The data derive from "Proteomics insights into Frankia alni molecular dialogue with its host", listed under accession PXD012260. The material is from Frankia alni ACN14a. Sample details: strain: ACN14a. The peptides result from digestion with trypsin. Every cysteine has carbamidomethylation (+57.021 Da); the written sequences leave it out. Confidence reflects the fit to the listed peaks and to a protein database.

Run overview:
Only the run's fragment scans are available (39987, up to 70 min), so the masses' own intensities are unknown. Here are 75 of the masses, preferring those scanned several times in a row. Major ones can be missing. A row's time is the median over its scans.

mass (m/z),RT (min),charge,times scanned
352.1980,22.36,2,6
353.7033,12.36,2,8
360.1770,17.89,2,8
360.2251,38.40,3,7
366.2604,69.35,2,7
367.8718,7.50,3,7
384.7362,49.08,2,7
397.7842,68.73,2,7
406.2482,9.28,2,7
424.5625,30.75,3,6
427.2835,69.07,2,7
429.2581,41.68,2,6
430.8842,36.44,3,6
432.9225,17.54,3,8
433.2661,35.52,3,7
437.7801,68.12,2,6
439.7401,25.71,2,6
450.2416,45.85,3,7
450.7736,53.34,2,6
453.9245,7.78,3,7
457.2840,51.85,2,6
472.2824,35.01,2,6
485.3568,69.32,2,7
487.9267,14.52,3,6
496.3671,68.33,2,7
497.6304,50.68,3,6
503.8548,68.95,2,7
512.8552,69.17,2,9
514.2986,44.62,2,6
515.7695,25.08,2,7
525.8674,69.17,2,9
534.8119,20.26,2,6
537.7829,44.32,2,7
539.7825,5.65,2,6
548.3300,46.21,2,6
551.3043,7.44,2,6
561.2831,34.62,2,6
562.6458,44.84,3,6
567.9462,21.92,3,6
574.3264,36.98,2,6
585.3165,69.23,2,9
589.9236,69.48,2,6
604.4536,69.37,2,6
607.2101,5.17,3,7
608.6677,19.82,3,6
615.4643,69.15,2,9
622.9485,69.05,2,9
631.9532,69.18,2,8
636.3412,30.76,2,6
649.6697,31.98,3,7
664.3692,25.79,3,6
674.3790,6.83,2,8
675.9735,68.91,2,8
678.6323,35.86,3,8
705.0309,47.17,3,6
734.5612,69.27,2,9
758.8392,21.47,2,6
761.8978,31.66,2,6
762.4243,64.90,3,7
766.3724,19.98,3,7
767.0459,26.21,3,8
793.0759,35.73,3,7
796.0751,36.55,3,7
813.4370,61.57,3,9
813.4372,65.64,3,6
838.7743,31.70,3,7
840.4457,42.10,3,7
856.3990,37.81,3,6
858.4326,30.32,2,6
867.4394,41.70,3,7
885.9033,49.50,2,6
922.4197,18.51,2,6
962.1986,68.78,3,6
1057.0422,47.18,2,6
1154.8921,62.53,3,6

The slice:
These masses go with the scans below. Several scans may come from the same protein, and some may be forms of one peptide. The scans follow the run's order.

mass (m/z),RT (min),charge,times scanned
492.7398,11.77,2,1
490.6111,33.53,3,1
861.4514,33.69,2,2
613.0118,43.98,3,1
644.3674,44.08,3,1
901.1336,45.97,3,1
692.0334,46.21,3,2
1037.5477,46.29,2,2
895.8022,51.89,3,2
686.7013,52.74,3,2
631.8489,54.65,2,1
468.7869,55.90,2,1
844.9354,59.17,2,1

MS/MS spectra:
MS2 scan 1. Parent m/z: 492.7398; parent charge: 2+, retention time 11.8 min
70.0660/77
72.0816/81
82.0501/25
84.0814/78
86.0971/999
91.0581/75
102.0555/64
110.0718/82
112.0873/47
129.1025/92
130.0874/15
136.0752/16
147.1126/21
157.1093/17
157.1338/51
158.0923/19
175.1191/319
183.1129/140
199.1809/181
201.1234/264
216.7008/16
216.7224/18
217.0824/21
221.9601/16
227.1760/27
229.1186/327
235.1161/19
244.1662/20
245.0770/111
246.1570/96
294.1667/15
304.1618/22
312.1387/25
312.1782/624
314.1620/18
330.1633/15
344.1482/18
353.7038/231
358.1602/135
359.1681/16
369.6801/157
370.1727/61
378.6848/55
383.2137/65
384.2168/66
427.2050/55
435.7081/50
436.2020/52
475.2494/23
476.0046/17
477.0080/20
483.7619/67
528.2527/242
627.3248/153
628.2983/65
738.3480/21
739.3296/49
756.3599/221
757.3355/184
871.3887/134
Peak assignments: y1 +R = 175.1191 | y2 +H = 312.1782 | y3 +D = 427.2050 | y4 +T = 528.2527 | y5 +V = 627.3248 | y5^2 = 314.1620 | y6 +E = 756.3599 | y6^2 = 378.6848 | y7 +D = 871.3887 | y7^2 = 436.2020 | b2 +LD = 229.1186 | b3 +E = 358.1602 | y1-18 = 157.1093 | y1-17 = 158.0923 | y2-18 = 294.1667 | y6-18 = 738.3480 | y6-17 = 739.3296 | y6-18^2 = 369.6801 | y6-17^2 = 370.1727 | a2 = 201.1234 | a3 = 330.1633 | internal-TD = 217.0824 | internal-DE = 245.0770 | internal-DEV = 344.1482 | imm. V = 72.0816 | imm. L/I = 86.0971 | imm. E = 102.0555 | imm. H = 110.0718 | imm. R-17 = 112.0873
Best candidate: LDEVTDHR
Confidence in the match: very strong
From: Nudix hydrolase domain-containing protein (FRAAL4822, Q0RGC5)

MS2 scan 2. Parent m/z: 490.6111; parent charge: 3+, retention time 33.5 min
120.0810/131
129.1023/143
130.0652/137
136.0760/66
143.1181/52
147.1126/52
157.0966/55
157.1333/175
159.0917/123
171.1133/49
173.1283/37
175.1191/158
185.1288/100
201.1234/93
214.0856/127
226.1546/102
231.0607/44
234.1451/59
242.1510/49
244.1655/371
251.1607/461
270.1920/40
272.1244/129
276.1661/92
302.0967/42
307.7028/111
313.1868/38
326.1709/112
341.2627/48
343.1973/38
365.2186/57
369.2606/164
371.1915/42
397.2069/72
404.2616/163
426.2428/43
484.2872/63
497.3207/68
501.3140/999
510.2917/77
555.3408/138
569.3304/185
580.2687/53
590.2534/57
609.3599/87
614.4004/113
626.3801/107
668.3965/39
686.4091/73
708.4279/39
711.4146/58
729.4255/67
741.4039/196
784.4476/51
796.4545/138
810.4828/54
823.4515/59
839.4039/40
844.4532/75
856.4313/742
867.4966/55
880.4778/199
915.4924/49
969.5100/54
Peak assignments: y1 +R = 175.1191 | y2 +T = 276.1661 | y3 +K = 404.2616 | y4 +P = 501.3140 | y4^2 = 251.1607 | y5 +L = 614.4004 | y5^2 = 307.7028 | y6 +D = 729.4255 | y6^2 = 365.2186 | y7 +D = 844.4532 | y8 +A = 915.4924 | b2 +RI = 270.1920 | b3 +V = 369.2606 | b4 +W = 555.3408 | b5 +A = 626.3801 | b6 +D = 741.4039 | b7 +D = 856.4313 | b8 +L = 969.5100 | y4-17 = 484.2872 | y6-18 = 711.4146 | b7-17 = 839.4039 | a3 = 341.2627 | internal-PK = 226.1546 | internal-DD = 231.0607 | internal-ADD = 302.0967 | internal-DLP = 326.1709 | imm. W = 159.0917
Best candidate: RIVWADDLPKTR
Confidence in the match: very strong
From: Acetate--CoA ligase (acs, Q0RDF8)
Another precursor seems to contribute: VGDVVLYSK [z=2] - y1 = 147.1126 | b2 = 157.0966 | y2 = 234.1451 | b3 = 272.1244 | b4 = 371.1915 | y3 = 397.2069 | y4 = 510.2917 | y5 = 609.3599 | y6 = 708.4279 | y7 = 823.4515 | y8 = 880.4778

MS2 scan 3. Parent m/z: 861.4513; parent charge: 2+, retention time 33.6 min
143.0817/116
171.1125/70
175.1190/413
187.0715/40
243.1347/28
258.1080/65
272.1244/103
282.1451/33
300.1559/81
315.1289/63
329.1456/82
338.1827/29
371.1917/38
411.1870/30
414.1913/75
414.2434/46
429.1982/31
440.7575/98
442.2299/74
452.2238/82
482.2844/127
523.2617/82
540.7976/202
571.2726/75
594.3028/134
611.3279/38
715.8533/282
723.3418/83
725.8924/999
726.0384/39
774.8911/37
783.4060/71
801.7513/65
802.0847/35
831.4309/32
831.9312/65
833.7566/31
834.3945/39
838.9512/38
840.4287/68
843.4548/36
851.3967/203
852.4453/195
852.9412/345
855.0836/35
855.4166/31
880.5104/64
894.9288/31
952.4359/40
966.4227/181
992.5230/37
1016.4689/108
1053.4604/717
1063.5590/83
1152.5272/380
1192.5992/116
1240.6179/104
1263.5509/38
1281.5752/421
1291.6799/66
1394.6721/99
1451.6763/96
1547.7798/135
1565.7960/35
Peak assignments: y1 +R = 175.1190 | y4 +HVA = 482.2844 | y5 +E = 611.3279 | y7 +LR = 880.5104 | y9^2 +AE = 540.7976 | y13^2 = 725.8924 | y14 +D = 1565.7960 | y14^2 = 783.4060 | b3 +VGD = 272.1244 | b12 = 1240.6179 | b15 +HVA = 1547.7798 | y5-17 = 594.3028 | y8-17 = 992.5230 | y9-17 = 1063.5590 | y10-17 = 1192.5992 | y11-17 = 1291.6799 | y14-17^2 = 774.8911 | parent-18^2 = 852.4453 | parent-17^2 = 852.9412 | internal-AA = 143.0817 | internal-AV = 171.1125 | internal-DA = 187.0715 | internal-EL = 243.1347 | internal-DAA = 258.1080 | internal-AVE-18 = 282.1451 | internal-AVE = 300.1559 | internal-GDAA = 315.1289 | internal-AAVE = 371.1917 | internal-VEAE = 429.1982
Best candidate: VGDAAVEAELREHVAR
Confidence in the match: very strong
From: Acetate--CoA ligase (acs, Q0RDF8)

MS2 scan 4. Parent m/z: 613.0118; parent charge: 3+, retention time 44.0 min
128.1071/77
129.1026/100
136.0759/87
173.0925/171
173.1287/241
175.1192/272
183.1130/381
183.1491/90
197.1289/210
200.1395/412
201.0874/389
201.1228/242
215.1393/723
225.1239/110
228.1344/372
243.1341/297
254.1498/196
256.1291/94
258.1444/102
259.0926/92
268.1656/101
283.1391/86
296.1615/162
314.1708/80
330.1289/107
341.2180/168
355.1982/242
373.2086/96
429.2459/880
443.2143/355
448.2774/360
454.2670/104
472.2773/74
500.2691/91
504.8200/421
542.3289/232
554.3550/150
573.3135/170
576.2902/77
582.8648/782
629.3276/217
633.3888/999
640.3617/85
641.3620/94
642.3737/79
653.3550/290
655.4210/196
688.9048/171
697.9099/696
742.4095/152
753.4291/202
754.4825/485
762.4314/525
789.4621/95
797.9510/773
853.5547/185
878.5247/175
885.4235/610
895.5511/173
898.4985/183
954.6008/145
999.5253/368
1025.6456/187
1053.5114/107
Peak assignments: y1 +R = 175.1192 | y8 = 895.5511 | y8^2 = 448.2774 | y9^2 +L = 504.8200 | y10^2 +V = 554.3550 | y11^2 +G = 582.8648 | y12^2 +T = 633.3888 | y13^2 +E = 697.9099 | y14^2 +E = 762.4314 | y15^2 +A = 797.9510 | b2 +EL = 243.1341 | b3 +A = 314.1708 | b4 +E = 443.2143 | y8-17 = 878.5247 | y13-18^2 = 688.9048 | y14-18^2 = 753.4291 | b2-18 = 225.1239 | b3-18 = 296.1615 | a2 = 215.1393 | internal-AE-28 = 173.0925 | internal-AE = 201.0874 | internal-PSA = 256.1291 | internal-TGV = 258.1444 | internal-EE = 259.0926 | internal-AEE = 330.1289 | internal-PSAV = 355.1982
Best candidate: ELAEETGVLPSAVRPLR
Confidence in the match: very strong
From: Nudix hydrolase domain-containing protein (FRAAL4822, Q0RGC5)

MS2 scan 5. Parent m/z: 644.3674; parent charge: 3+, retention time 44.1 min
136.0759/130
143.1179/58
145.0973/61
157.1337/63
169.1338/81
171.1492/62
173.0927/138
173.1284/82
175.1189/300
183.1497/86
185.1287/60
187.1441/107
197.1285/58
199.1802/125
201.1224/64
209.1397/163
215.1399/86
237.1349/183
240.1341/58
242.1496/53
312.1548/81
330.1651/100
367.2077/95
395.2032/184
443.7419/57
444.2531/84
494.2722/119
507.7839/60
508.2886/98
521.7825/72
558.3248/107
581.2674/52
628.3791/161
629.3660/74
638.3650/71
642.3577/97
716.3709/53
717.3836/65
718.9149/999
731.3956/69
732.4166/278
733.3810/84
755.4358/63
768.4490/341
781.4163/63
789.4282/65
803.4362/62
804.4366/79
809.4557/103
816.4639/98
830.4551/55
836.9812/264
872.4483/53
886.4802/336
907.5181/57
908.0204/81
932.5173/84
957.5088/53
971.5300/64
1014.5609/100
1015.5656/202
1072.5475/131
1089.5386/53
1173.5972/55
Peak assignments: y1 +R = 175.1189 | y4 +PAT = 444.2531 | y6 +LA = 628.3791 | y8 +ED = 872.4483 | y13^2 = 718.9149 | y14^2 +V = 768.4490 | y15^2 +H = 836.9812 | y15^3 = 558.3248 | b4 = 395.2032 | b5 +V = 494.2722 | b3-18 = 240.1341 | a4 = 367.2077 | parent-17^3 = 638.3650
Best candidate: ASVHVPLRVVEDLAPATR selected as M+1
Confidence in the match: strong
From: Molybdopterin oxidoreductase (FRAAL6836, Q0RAT1)

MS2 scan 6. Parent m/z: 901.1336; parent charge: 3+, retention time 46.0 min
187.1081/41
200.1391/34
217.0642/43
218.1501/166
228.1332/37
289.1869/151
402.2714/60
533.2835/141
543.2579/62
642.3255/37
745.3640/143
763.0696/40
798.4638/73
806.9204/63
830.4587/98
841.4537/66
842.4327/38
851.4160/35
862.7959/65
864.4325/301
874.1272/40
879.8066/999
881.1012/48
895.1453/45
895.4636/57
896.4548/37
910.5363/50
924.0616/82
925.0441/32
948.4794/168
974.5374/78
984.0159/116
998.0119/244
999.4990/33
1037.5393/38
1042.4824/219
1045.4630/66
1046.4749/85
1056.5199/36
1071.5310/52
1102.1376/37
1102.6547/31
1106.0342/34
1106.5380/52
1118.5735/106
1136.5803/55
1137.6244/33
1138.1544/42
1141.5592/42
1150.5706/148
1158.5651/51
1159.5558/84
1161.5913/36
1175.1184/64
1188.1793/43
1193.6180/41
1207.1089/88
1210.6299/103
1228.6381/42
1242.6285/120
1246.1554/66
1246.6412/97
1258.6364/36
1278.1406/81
Peak assignments: y2 +AK = 218.1501 | y3 +A = 289.1869 | y4 +L = 402.2714 | y10 = 974.5374 | y16^2 = 830.4587 | y20^2 = 1037.5393 | y25^3 = 862.7959 | b10 = 1042.4824 | b11 +V = 1141.5592 | b15^2 = 806.9204 | b16^2 +D = 864.4325 | b18^2 +PA = 948.4794 | b19^2 +V = 998.0119 | b20^2 +M[Oxidation] = 1071.5310 | b22^2 +SA = 1150.5706 | b23^2 +L = 1207.1089 | b24^2 +A = 1242.6285 | b25^2 +A = 1278.1406 | y2-18 = 200.1391 | y10-64 = 910.5363 | y12-17 = 1228.6381 | y16-64^2 = 798.4638 | b21-18^2 = 1106.0342 | b21-17^2 = 1106.5380 | a2 = 187.1081 | parent-64^3 = 879.8066 | parent-17^3 = 895.4636
Best candidate: DVAEGRELGDVTTLRDPAVM[Oxidation]SALAAK
Confidence in the match: strong
From: Acetate--CoA ligase (acs, Q0RDF8)

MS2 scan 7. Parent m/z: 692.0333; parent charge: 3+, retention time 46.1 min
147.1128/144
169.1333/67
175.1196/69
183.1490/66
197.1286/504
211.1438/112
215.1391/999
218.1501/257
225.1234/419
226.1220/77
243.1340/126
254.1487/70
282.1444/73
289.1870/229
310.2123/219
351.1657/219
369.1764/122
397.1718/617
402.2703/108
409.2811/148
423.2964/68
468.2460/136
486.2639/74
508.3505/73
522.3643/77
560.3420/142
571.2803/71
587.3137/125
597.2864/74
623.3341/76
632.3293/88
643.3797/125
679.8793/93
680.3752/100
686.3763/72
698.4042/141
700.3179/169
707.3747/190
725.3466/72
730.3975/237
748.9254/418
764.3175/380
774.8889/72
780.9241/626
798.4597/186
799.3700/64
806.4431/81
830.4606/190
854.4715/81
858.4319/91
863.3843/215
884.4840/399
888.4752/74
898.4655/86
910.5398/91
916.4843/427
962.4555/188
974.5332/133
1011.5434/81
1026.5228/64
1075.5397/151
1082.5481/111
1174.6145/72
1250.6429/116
Relative to scan 6, this peptide measures about 627.30 Da lighter. Shared peaks include that scan's y2, y3, y4, y10 and y16^2.
Peak assignments: y1 +K = 147.1128 | y2 +A = 218.1501 | y3 +A = 289.1870 | y4 +L = 402.2703 | y6 +SA = 560.3420 | y7 +M[Oxidation] = 707.3747 | y8 +V = 806.4431 | y10 +PA = 974.5332 | y12^2 +RD = 623.3341 | y13^2 +L = 679.8793 | y14^2 +T = 730.3975 | y15^2 +T = 780.9241 | y16^2 +V = 830.4606 | y18^2 +GD = 916.4843 | b2 +EL = 243.1340 | y7-64 = 643.3797 | y10-64 = 910.5398 | y14-64^2 = 698.4042 | y15-64^2 = 748.9254 | y16-64^2 = 798.4597 | y18-64^2 = 884.4840 | b2-18 = 225.1234 | b3-18 = 282.1444 | b4-18 = 397.1718 | b6-18 = 597.2864 | b10-18 = 1082.5481 | b12-18 = 1250.6429 | a2 = 215.1391 | internal-TLRD = 486.2639 | y13^2 iso1 = 680.3752
Best candidate: ELGDVTTLRDPAVM[Oxidation]SALAAK
Confidence in the match: very strong
From: Acetate--CoA ligase (acs, Q0RDF8)

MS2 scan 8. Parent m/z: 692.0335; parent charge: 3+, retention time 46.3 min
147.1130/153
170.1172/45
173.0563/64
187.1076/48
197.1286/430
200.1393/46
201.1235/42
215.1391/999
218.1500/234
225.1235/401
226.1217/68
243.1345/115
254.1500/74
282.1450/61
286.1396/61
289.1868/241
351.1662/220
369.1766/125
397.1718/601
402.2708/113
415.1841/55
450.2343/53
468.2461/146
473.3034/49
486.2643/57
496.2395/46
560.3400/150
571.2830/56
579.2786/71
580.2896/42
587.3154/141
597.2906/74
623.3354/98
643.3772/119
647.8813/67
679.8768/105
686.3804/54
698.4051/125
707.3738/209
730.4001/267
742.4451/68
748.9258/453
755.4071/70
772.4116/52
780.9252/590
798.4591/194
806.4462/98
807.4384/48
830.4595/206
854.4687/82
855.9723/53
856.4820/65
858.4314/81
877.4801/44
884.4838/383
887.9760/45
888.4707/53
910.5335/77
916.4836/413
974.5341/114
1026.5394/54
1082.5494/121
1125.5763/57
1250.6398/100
The same precursor as scan 7 and at about the same time. Shared peaks include that scan's y8, y10, y12^2, y13^2, y14^2, y15^2, y16^2 and y18^2.
Peak assignments: y1 +K = 147.1130 | y2 +A = 218.1500 | y3 +A = 289.1868 | y4 +L = 402.2708 | y5 +A = 473.3034 | y6 +S = 560.3400 | y7 +M[Oxidation] = 707.3738 | y8 +V = 806.4462 | y9 +A = 877.4801 | y10 +P = 974.5341 | y12^2 +RD = 623.3354 | y13^2 +L = 679.8768 | y14^2 +T = 730.4001 | y15^2 +T = 780.9252 | y16^2 +V = 830.4595 | y17^2 +D = 887.9760 | y18^2 +G = 916.4836 | b2 +EL = 243.1345 | b4 +GD = 415.1841 | y2-18 = 200.1393 | y2-17 = 201.1235 | y7-64 = 643.3772 | y8-64 = 742.4451 | y10-64 = 910.5335 | y13-64^2 = 647.8813 | y14-64^2 = 698.4051 | y15-64^2 = 748.9258 | y15-17^2 = 772.4116 | y16-64^2 = 798.4591 | y17-64^2 = 855.9723 | y18-64^2 = 884.4838 | b2-18 = 225.1235 | b3-18 = 282.1450 | b4-18 = 397.1718 | b5-18 = 496.2395 | b6-18 = 597.2906 | b10-18 = 1082.5494 | b12-18 = 1250.6398 | a2 = 215.1391 | internal-GD = 173.0563 | internal-LGD = 286.1396 | internal-TLRD = 486.2643 | y17^2 iso1 = 888.4707
Best candidate: ELGDVTTLRDPAVM[Oxidation]SALAAK
Confidence in the match: very strong
From: Acetate--CoA ligase (acs, Q0RDF8)

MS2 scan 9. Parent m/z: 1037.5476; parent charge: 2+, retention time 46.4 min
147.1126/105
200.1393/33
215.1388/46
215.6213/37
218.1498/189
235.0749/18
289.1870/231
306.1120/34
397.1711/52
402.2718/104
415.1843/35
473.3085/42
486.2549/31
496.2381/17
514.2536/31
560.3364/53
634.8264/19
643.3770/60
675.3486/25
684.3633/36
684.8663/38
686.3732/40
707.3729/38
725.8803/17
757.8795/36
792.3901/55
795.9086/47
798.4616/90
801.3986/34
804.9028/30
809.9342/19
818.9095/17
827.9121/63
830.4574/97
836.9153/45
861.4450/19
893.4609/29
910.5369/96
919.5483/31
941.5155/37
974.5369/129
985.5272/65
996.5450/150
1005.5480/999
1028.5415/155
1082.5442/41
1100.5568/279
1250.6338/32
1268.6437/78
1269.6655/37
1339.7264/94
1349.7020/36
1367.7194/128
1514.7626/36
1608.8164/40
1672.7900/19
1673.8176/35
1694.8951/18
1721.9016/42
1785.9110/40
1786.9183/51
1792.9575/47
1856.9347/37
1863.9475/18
The same neutral mass as scan 8, at another charge and at about the same time. The peaks in common include that scan's y2, y3, y4, y5, y6, y7, y10 and y16^2.
Peak assignments: y1 +K = 147.1126 | y2 +A = 218.1498 | y3 +A = 289.1870 | y4 +L = 402.2718 | y5 +A = 473.3085 | y6 +S = 560.3364 | y7 +M[Oxidation] = 707.3729 | y10 +PAV = 974.5369 | y16^2 = 830.4574 | b4 = 415.1843 | b5 +V = 514.2536 | b9 = 985.5272 | b10 +D = 1100.5568 | b12 +PA = 1268.6437 | b12^2 = 634.8264 | b13 +V = 1367.7194 | b13^2 = 684.3633 | b14 +M[Oxidation] = 1514.7626 | b14^2 = 757.8795 | b15^2 +S = 801.3986 | b16 +A = 1672.7900 | b16^2 = 836.9153 | b17 +L = 1785.9110 | b17^2 = 893.4609 | b18 +A = 1856.9347 | y2-18 = 200.1393 | y7-64 = 643.3770 | y10-64 = 910.5369 | y16-64^2 = 798.4616 | b4-18 = 397.1711 | b5-18 = 496.2381 | b10-18 = 1082.5442 | b12-18 = 1250.6338 | b13-18 = 1349.7020 | b13-18^2 = 675.3486 | b15-18^2 = 792.3901 | b16-64 = 1608.8164 | b16-18^2 = 827.9121 | b17-64 = 1721.9016 | a2 = 215.1388 | a5 = 486.2549 | a13 = 1339.7264 | parent-64^2 = 1005.5480 | parent-18^2 = 1028.5415 | internal-M[Oxidation]S = 235.0749 | internal-M[Oxidation]SA = 306.1120 | b13^2 iso1 = 684.8663 | b17 iso1 = 1786.9183
Best candidate: ELGDVTTLRDPAVM[Oxidation]SALAAK
Confidence in the match: very strong
From: Acetate--CoA ligase (acs, Q0RDF8)

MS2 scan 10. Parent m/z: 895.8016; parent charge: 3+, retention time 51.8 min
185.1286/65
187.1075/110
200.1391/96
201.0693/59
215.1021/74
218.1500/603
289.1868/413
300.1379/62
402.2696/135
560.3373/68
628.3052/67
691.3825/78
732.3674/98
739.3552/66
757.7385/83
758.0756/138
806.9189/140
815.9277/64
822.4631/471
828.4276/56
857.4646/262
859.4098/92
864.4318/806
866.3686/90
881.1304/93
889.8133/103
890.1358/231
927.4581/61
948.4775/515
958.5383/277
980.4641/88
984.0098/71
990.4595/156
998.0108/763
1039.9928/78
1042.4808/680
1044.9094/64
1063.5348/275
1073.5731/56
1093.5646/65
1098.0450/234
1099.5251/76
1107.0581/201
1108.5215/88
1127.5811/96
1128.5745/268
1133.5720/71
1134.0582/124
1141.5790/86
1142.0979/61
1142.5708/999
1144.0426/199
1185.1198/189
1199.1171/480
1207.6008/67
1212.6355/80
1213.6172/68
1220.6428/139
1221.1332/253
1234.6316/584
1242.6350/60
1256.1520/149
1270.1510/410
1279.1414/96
Compared with scan 6, the neutral mass is about 16.00 Da lighter. The peaks in common include scan 6's b10, b15^2, b16^2, b18^2, b19^2, y2, y3 and y4. Moved by the same mass, divided by the ion's charge: scan 6's b20^2 to 1063.5348, b22^2 to 1142.5708, b23^2 to 1199.1171, b24^2 to 1234.6316, b25^2 to 1270.1510.
Peak assignments: y2 +AK = 218.1500 | y3 +A = 289.1868 | y4 +L = 402.2696 | y6 +SA = 560.3373 | y7 +M = 691.3825 | y10 +PAV = 958.5383 | y11 +D = 1073.5731 | y16^2 = 822.4631 | y25^3 = 857.4646 | b2 +DV = 215.1021 | b6 = 628.3052 | b9 +ELG = 927.4581 | b10 +D = 1042.4808 | b15^2 = 806.9189 | b16^2 +D = 864.4318 | b18^2 +PA = 948.4775 | b19^2 +V = 998.0108 | b20^2 +M = 1063.5348 | b21^2 +S = 1107.0581 | b22^2 +A = 1142.5708 | b23^2 +L = 1199.1171 | b24^2 +A = 1234.6316 | b25^2 +A = 1270.1510 | y2-18 = 200.1391 | y12-17 = 1212.6355 | b21-18^2 = 1098.0450 | b22-18^2 = 1133.5720 | b22-17^2 = 1134.0582 | a2 = 187.1075 | parent-17^3 = 890.1358 | internal-AL = 185.1286
Best candidate: DVAEGRELGDVTTLRDPAVMSALAAK
Confidence in the match: very strong
From: Acetate--CoA ligase (acs, Q0RDF8)

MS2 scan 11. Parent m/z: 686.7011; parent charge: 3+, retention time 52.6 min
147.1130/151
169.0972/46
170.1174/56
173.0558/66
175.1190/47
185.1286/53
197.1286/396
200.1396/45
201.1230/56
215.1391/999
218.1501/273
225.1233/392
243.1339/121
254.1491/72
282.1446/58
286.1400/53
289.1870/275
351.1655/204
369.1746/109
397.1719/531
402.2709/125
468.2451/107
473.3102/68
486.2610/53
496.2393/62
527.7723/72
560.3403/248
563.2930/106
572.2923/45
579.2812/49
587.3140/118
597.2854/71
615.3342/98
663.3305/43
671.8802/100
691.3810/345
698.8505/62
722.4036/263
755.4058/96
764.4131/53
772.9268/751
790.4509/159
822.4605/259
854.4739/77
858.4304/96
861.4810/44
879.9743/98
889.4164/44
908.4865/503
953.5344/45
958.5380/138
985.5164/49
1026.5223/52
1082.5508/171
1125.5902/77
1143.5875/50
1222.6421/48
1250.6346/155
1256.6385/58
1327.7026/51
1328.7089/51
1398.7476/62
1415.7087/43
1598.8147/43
Against scan 7, this peptide measures about 16.00 Da lighter. Shared peaks include scan 7's b2, y1, y2, y3, y4 and y6. Shifted by that mass, divided by the ion's charge: that scan's y7 to 691.3810, y8 to 790.4509, y10 to 958.5380, y12^2 to 615.3342, y13^2 to 671.8802.
Peak assignments: y1 +K = 147.1130 | y2 +A = 218.1501 | y3 +A = 289.1870 | y4 +L = 402.2709 | y5 +A = 473.3102 | y6 +S = 560.3403 | y7 +M = 691.3810 | y8 +V = 790.4509 | y9 +A = 861.4810 | y10 +P = 958.5380 | y12^2 +RD = 615.3342 | y13^2 +L = 671.8802 | y14^2 +T = 722.4036 | y15^2 +T = 772.9268 | y16^2 +V = 822.4605 | y17^2 +D = 879.9743 | y18^2 +G = 908.4865 | b2 +EL = 243.1339 | y2-18 = 200.1396 | y2-17 = 201.1230 | y15-17^2 = 764.4131 | b2-18 = 225.1233 | b3-18 = 282.1446 | b4-18 = 397.1719 | b5-18 = 496.2393 | b6-18 = 597.2854 | b10-18 = 1082.5508 | b12-18 = 1250.6346 | a2 = 215.1391 | internal-PA = 169.0972 | internal-GD = 173.0558 | internal-AL = 185.1286 | internal-LGD = 286.1400
Best candidate: ELGDVTTLRDPAVMSALAAK
Confidence in the match: very strong
From: Acetate--CoA ligase (acs, Q0RDF8)

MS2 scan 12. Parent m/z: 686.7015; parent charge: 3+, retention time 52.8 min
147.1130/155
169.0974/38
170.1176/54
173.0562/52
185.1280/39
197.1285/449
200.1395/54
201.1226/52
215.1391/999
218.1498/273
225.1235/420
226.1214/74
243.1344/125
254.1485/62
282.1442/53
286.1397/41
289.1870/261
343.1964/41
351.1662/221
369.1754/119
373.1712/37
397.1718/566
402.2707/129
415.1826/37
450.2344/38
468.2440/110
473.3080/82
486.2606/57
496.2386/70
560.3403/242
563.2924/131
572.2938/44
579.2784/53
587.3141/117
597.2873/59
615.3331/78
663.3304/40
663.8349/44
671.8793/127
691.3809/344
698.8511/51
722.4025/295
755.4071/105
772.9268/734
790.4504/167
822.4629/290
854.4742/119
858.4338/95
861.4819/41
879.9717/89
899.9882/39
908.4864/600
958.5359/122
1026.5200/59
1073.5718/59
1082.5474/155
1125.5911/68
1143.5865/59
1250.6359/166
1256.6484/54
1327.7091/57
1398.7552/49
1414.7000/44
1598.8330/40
The same precursor as scan 11 and at about the same time. Shared peaks include scan 11's y10, y12^2, y13^2, y14^2, y15^2, y16^2, y17^2 and y18^2.
Peak assignments: y1 +K = 147.1130 | y2 +A = 218.1498 | y3 +A = 289.1870 | y4 +L = 402.2707 | y5 +A = 473.3080 | y6 +S = 560.3403 | y7 +M = 691.3809 | y8 +V = 790.4504 | y9 +A = 861.4819 | y10 +P = 958.5359 | y11 +D = 1073.5718 | y12^2 +R = 615.3331 | y13^2 +L = 671.8793 | y14^2 +T = 722.4025 | y15^2 +T = 772.9268 | y16^2 +V = 822.4629 | y17^2 +D = 879.9717 | y18^2 +G = 908.4864 | b2 +EL = 243.1344 | b4 +GD = 415.1826 | y2-18 = 200.1395 | y2-17 = 201.1226 | b2-18 = 225.1235 | b3-18 = 282.1442 | b4-18 = 397.1718 | b5-18 = 496.2386 | b6-18 = 597.2873 | b10-18 = 1082.5474 | b12-18 = 1250.6359 | a2 = 215.1391 | internal-PA = 169.0974 | internal-GD = 173.0562 | internal-AL = 185.1280 | internal-LGD = 286.1397 | internal-SALA = 343.1964 | internal-GDVT = 373.1712
Best candidate: ELGDVTTLRDPAVMSALAAK
Confidence in the match: very strong
From: Acetate--CoA ligase (acs, Q0RDF8)

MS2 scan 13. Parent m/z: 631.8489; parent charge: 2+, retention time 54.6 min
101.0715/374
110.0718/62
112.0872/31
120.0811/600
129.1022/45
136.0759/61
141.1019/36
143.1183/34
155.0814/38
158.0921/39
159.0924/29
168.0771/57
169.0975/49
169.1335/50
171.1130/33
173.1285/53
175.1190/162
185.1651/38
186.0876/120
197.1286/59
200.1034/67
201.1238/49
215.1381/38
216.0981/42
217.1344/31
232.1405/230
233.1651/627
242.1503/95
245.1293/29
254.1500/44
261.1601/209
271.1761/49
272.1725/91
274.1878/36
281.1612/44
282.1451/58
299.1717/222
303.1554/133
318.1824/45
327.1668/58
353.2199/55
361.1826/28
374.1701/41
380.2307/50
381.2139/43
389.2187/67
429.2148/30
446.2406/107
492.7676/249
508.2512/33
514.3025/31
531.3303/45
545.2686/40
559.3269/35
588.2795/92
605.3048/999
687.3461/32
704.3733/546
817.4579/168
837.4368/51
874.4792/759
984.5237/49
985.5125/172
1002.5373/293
Peak assignments: y1 +R = 175.1190 | y2 +G = 232.1405 | y3 +E = 361.1826 | y4 +F = 508.2512 | y5 +P = 605.3048 | y5^2 = 303.1554 | y6 +V = 704.3733 | y7 +I = 817.4579 | y8 +G = 874.4792 | y9 +Q = 1002.5373 | b2 +FL = 261.1601 | b3 +Q = 389.2187 | b4 +G = 446.2406 | b5 +I = 559.3269 | y1-17 = 158.0921 | y5-17 = 588.2795 | y6-17 = 687.3461 | y9-18 = 984.5237 | y9-17 = 985.5125 | y9-18^2 = 492.7676 | b4-17 = 429.2148 | a2 = 233.1651 | a5 = 531.3303 | internal-GI-28 = 143.1183 | internal-VP-28 = 169.1335 | internal-GI = 171.1130 | internal-QG = 186.0876 | internal-VP = 197.1286 | internal-PF-28 = 217.1344 | internal-LQ = 242.1503 | internal-PF = 245.1293 | internal-LQG = 299.1717 | internal-PFE = 374.1701 | imm. Q = 101.0715 | imm. R-17 = 112.0872 | imm. F = 120.0811
Best candidate: FLQGIVPFEGR
Confidence in the match: very strong
From: Molybdopterin oxidoreductase (FRAAL6836, Q0RAT1)

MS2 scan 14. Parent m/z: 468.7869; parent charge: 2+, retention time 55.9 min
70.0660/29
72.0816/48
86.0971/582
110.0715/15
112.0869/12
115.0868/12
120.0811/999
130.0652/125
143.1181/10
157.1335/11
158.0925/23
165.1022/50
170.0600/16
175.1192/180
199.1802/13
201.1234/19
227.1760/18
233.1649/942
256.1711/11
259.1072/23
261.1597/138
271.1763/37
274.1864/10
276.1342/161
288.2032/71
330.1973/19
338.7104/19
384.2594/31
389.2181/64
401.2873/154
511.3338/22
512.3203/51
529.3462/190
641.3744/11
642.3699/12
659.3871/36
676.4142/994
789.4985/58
Peak assignments: y1 +R = 175.1192 | y2 +L = 288.2032 | y3 +I = 401.2873 | y4 +Q = 529.3462 | y5 +F = 676.4142 | y5^2 = 338.7104 | y6 +I = 789.4985 | b2 +FI = 261.1597 | y1-17 = 158.0925 | y2-17 = 271.1763 | y3-17 = 384.2594 | y4-18 = 511.3338 | y4-17 = 512.3203 | y5-17 = 659.3871 | y5-17^2 = 330.1973 | a2 = 233.1649 | internal-IL-28 = 199.1802 | internal-IL = 227.1760 | internal-FQ = 276.1342 | internal-IFQ = 389.2181 | imm. L/I = 86.0971 | imm. R-17 = 112.0869 | imm. F = 120.0811
Best candidate: FIFQILR
Confidence in the match: very strong
From: Nudix hydrolase domain-containing protein (FRAAL4822, Q0RGC5)

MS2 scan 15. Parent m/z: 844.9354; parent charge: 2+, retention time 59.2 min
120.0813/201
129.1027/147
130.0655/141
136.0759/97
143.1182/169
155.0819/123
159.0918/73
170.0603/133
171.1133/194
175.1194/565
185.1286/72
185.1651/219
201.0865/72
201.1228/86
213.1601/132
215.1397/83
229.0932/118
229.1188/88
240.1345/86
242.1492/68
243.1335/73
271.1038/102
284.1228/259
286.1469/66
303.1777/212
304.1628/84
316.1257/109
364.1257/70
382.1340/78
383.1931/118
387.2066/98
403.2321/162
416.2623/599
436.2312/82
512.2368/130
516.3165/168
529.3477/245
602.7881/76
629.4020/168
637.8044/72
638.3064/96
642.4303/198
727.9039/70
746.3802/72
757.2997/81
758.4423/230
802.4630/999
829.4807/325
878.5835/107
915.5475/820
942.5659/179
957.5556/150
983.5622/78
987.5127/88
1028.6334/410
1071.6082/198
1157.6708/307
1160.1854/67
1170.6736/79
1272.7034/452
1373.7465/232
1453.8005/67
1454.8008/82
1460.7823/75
Peak assignments: y1 +R = 175.1194 | y2 +Q = 303.1777 | y3 +L = 416.2623 | y4 +I = 529.3477 | y5 +L = 642.4303 | y6 +C = 802.4630 | y7 +I = 915.5475 | y8 +L = 1028.6334 | y9 +E = 1157.6708 | y10 +D = 1272.7034 | y11 +T = 1373.7465 | y12 +S = 1460.7823 | b3 +GGN = 229.0932 | b4 +S = 316.1257 | b8-17 = 757.2997 | internal-EL-28 = 215.1397 | internal-LQ = 242.1492 | internal-EL = 243.1335 | internal-LIC = 387.2066
Best candidate: GGNSTDELICLILQR
Confidence in the match: very strong
From: Molybdopterin oxidoreductase (FRAAL6836, Q0RAT1)
Another precursor seems to contribute: AVSAGTSFGTPTPGEVELAELIVER [z=3] - b2 = 171.1133 | y2 = 304.1628 | y3 = 403.2321 | y4 = 516.3165 | y5 = 629.4020 | y6 = 758.4423 | y7 = 829.4807 | y8 = 942.5659 | y9 = 1071.6082 | y10 = 1170.6736 | y13 = 1453.8005

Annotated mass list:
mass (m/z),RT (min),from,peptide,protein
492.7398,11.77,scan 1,LDEVTDHR,Nudix hydrolase domain-containing protein (Q0RGC5)
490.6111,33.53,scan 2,RIVWADDLPKTR,acs
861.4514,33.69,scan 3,VGDAAVEAELREHVAR,acs
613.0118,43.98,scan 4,ELAEETGVLPSAVRPLR,Nudix hydrolase domain-containing protein (Q0RGC5)
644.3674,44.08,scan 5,ASVHVPLRVVEDLAPATR selected as M+1,Molybdopterin oxidoreductase (Q0RAT1)
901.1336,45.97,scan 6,DVAEGRELGDVTTLRDPAVM[Oxidation]SALAAK,acs
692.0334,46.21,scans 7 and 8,ELGDVTTLRDPAVM[Oxidation]SALAAK,acs
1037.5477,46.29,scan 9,ELGDVTTLRDPAVM[Oxidation]SALAAK,acs
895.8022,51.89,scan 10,DVAEGRELGDVTTLRDPAVMSALAAK,acs
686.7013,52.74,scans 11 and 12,ELGDVTTLRDPAVMSALAAK,acs
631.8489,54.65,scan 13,FLQGIVPFEGR,Molybdopterin oxidoreductase (Q0RAT1)
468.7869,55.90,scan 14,FIFQILR,Nudix hydrolase domain-containing protein (Q0RGC5)
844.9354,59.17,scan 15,GGNSTDELICLILQR,Molybdopterin oxidoreductase (Q0RAT1)

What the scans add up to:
- Scans 1, 4 and 14: 3 peptides of Nudix hydrolase domain-containing protein (FRAAL4822, Q0RGC5). These scans cover residues 97-113, 142-148 and 159-166 of its 187 residues.
- Scans 2, 3, 6, 7, 8, 9, 10, 11 and 12: 4 peptides of Acetate--CoA ligase (acs, Q0RDF8). These scans cover residues 612-627, 637-648 and 659-684 of its 692 residues.
- Scans 5, 13 and 15: 3 peptides of Molybdopterin oxidoreductase (FRAAL6836, Q0RAT1). These scans cover residues 7-17, 46-60 and 74-91 of its 115 residues.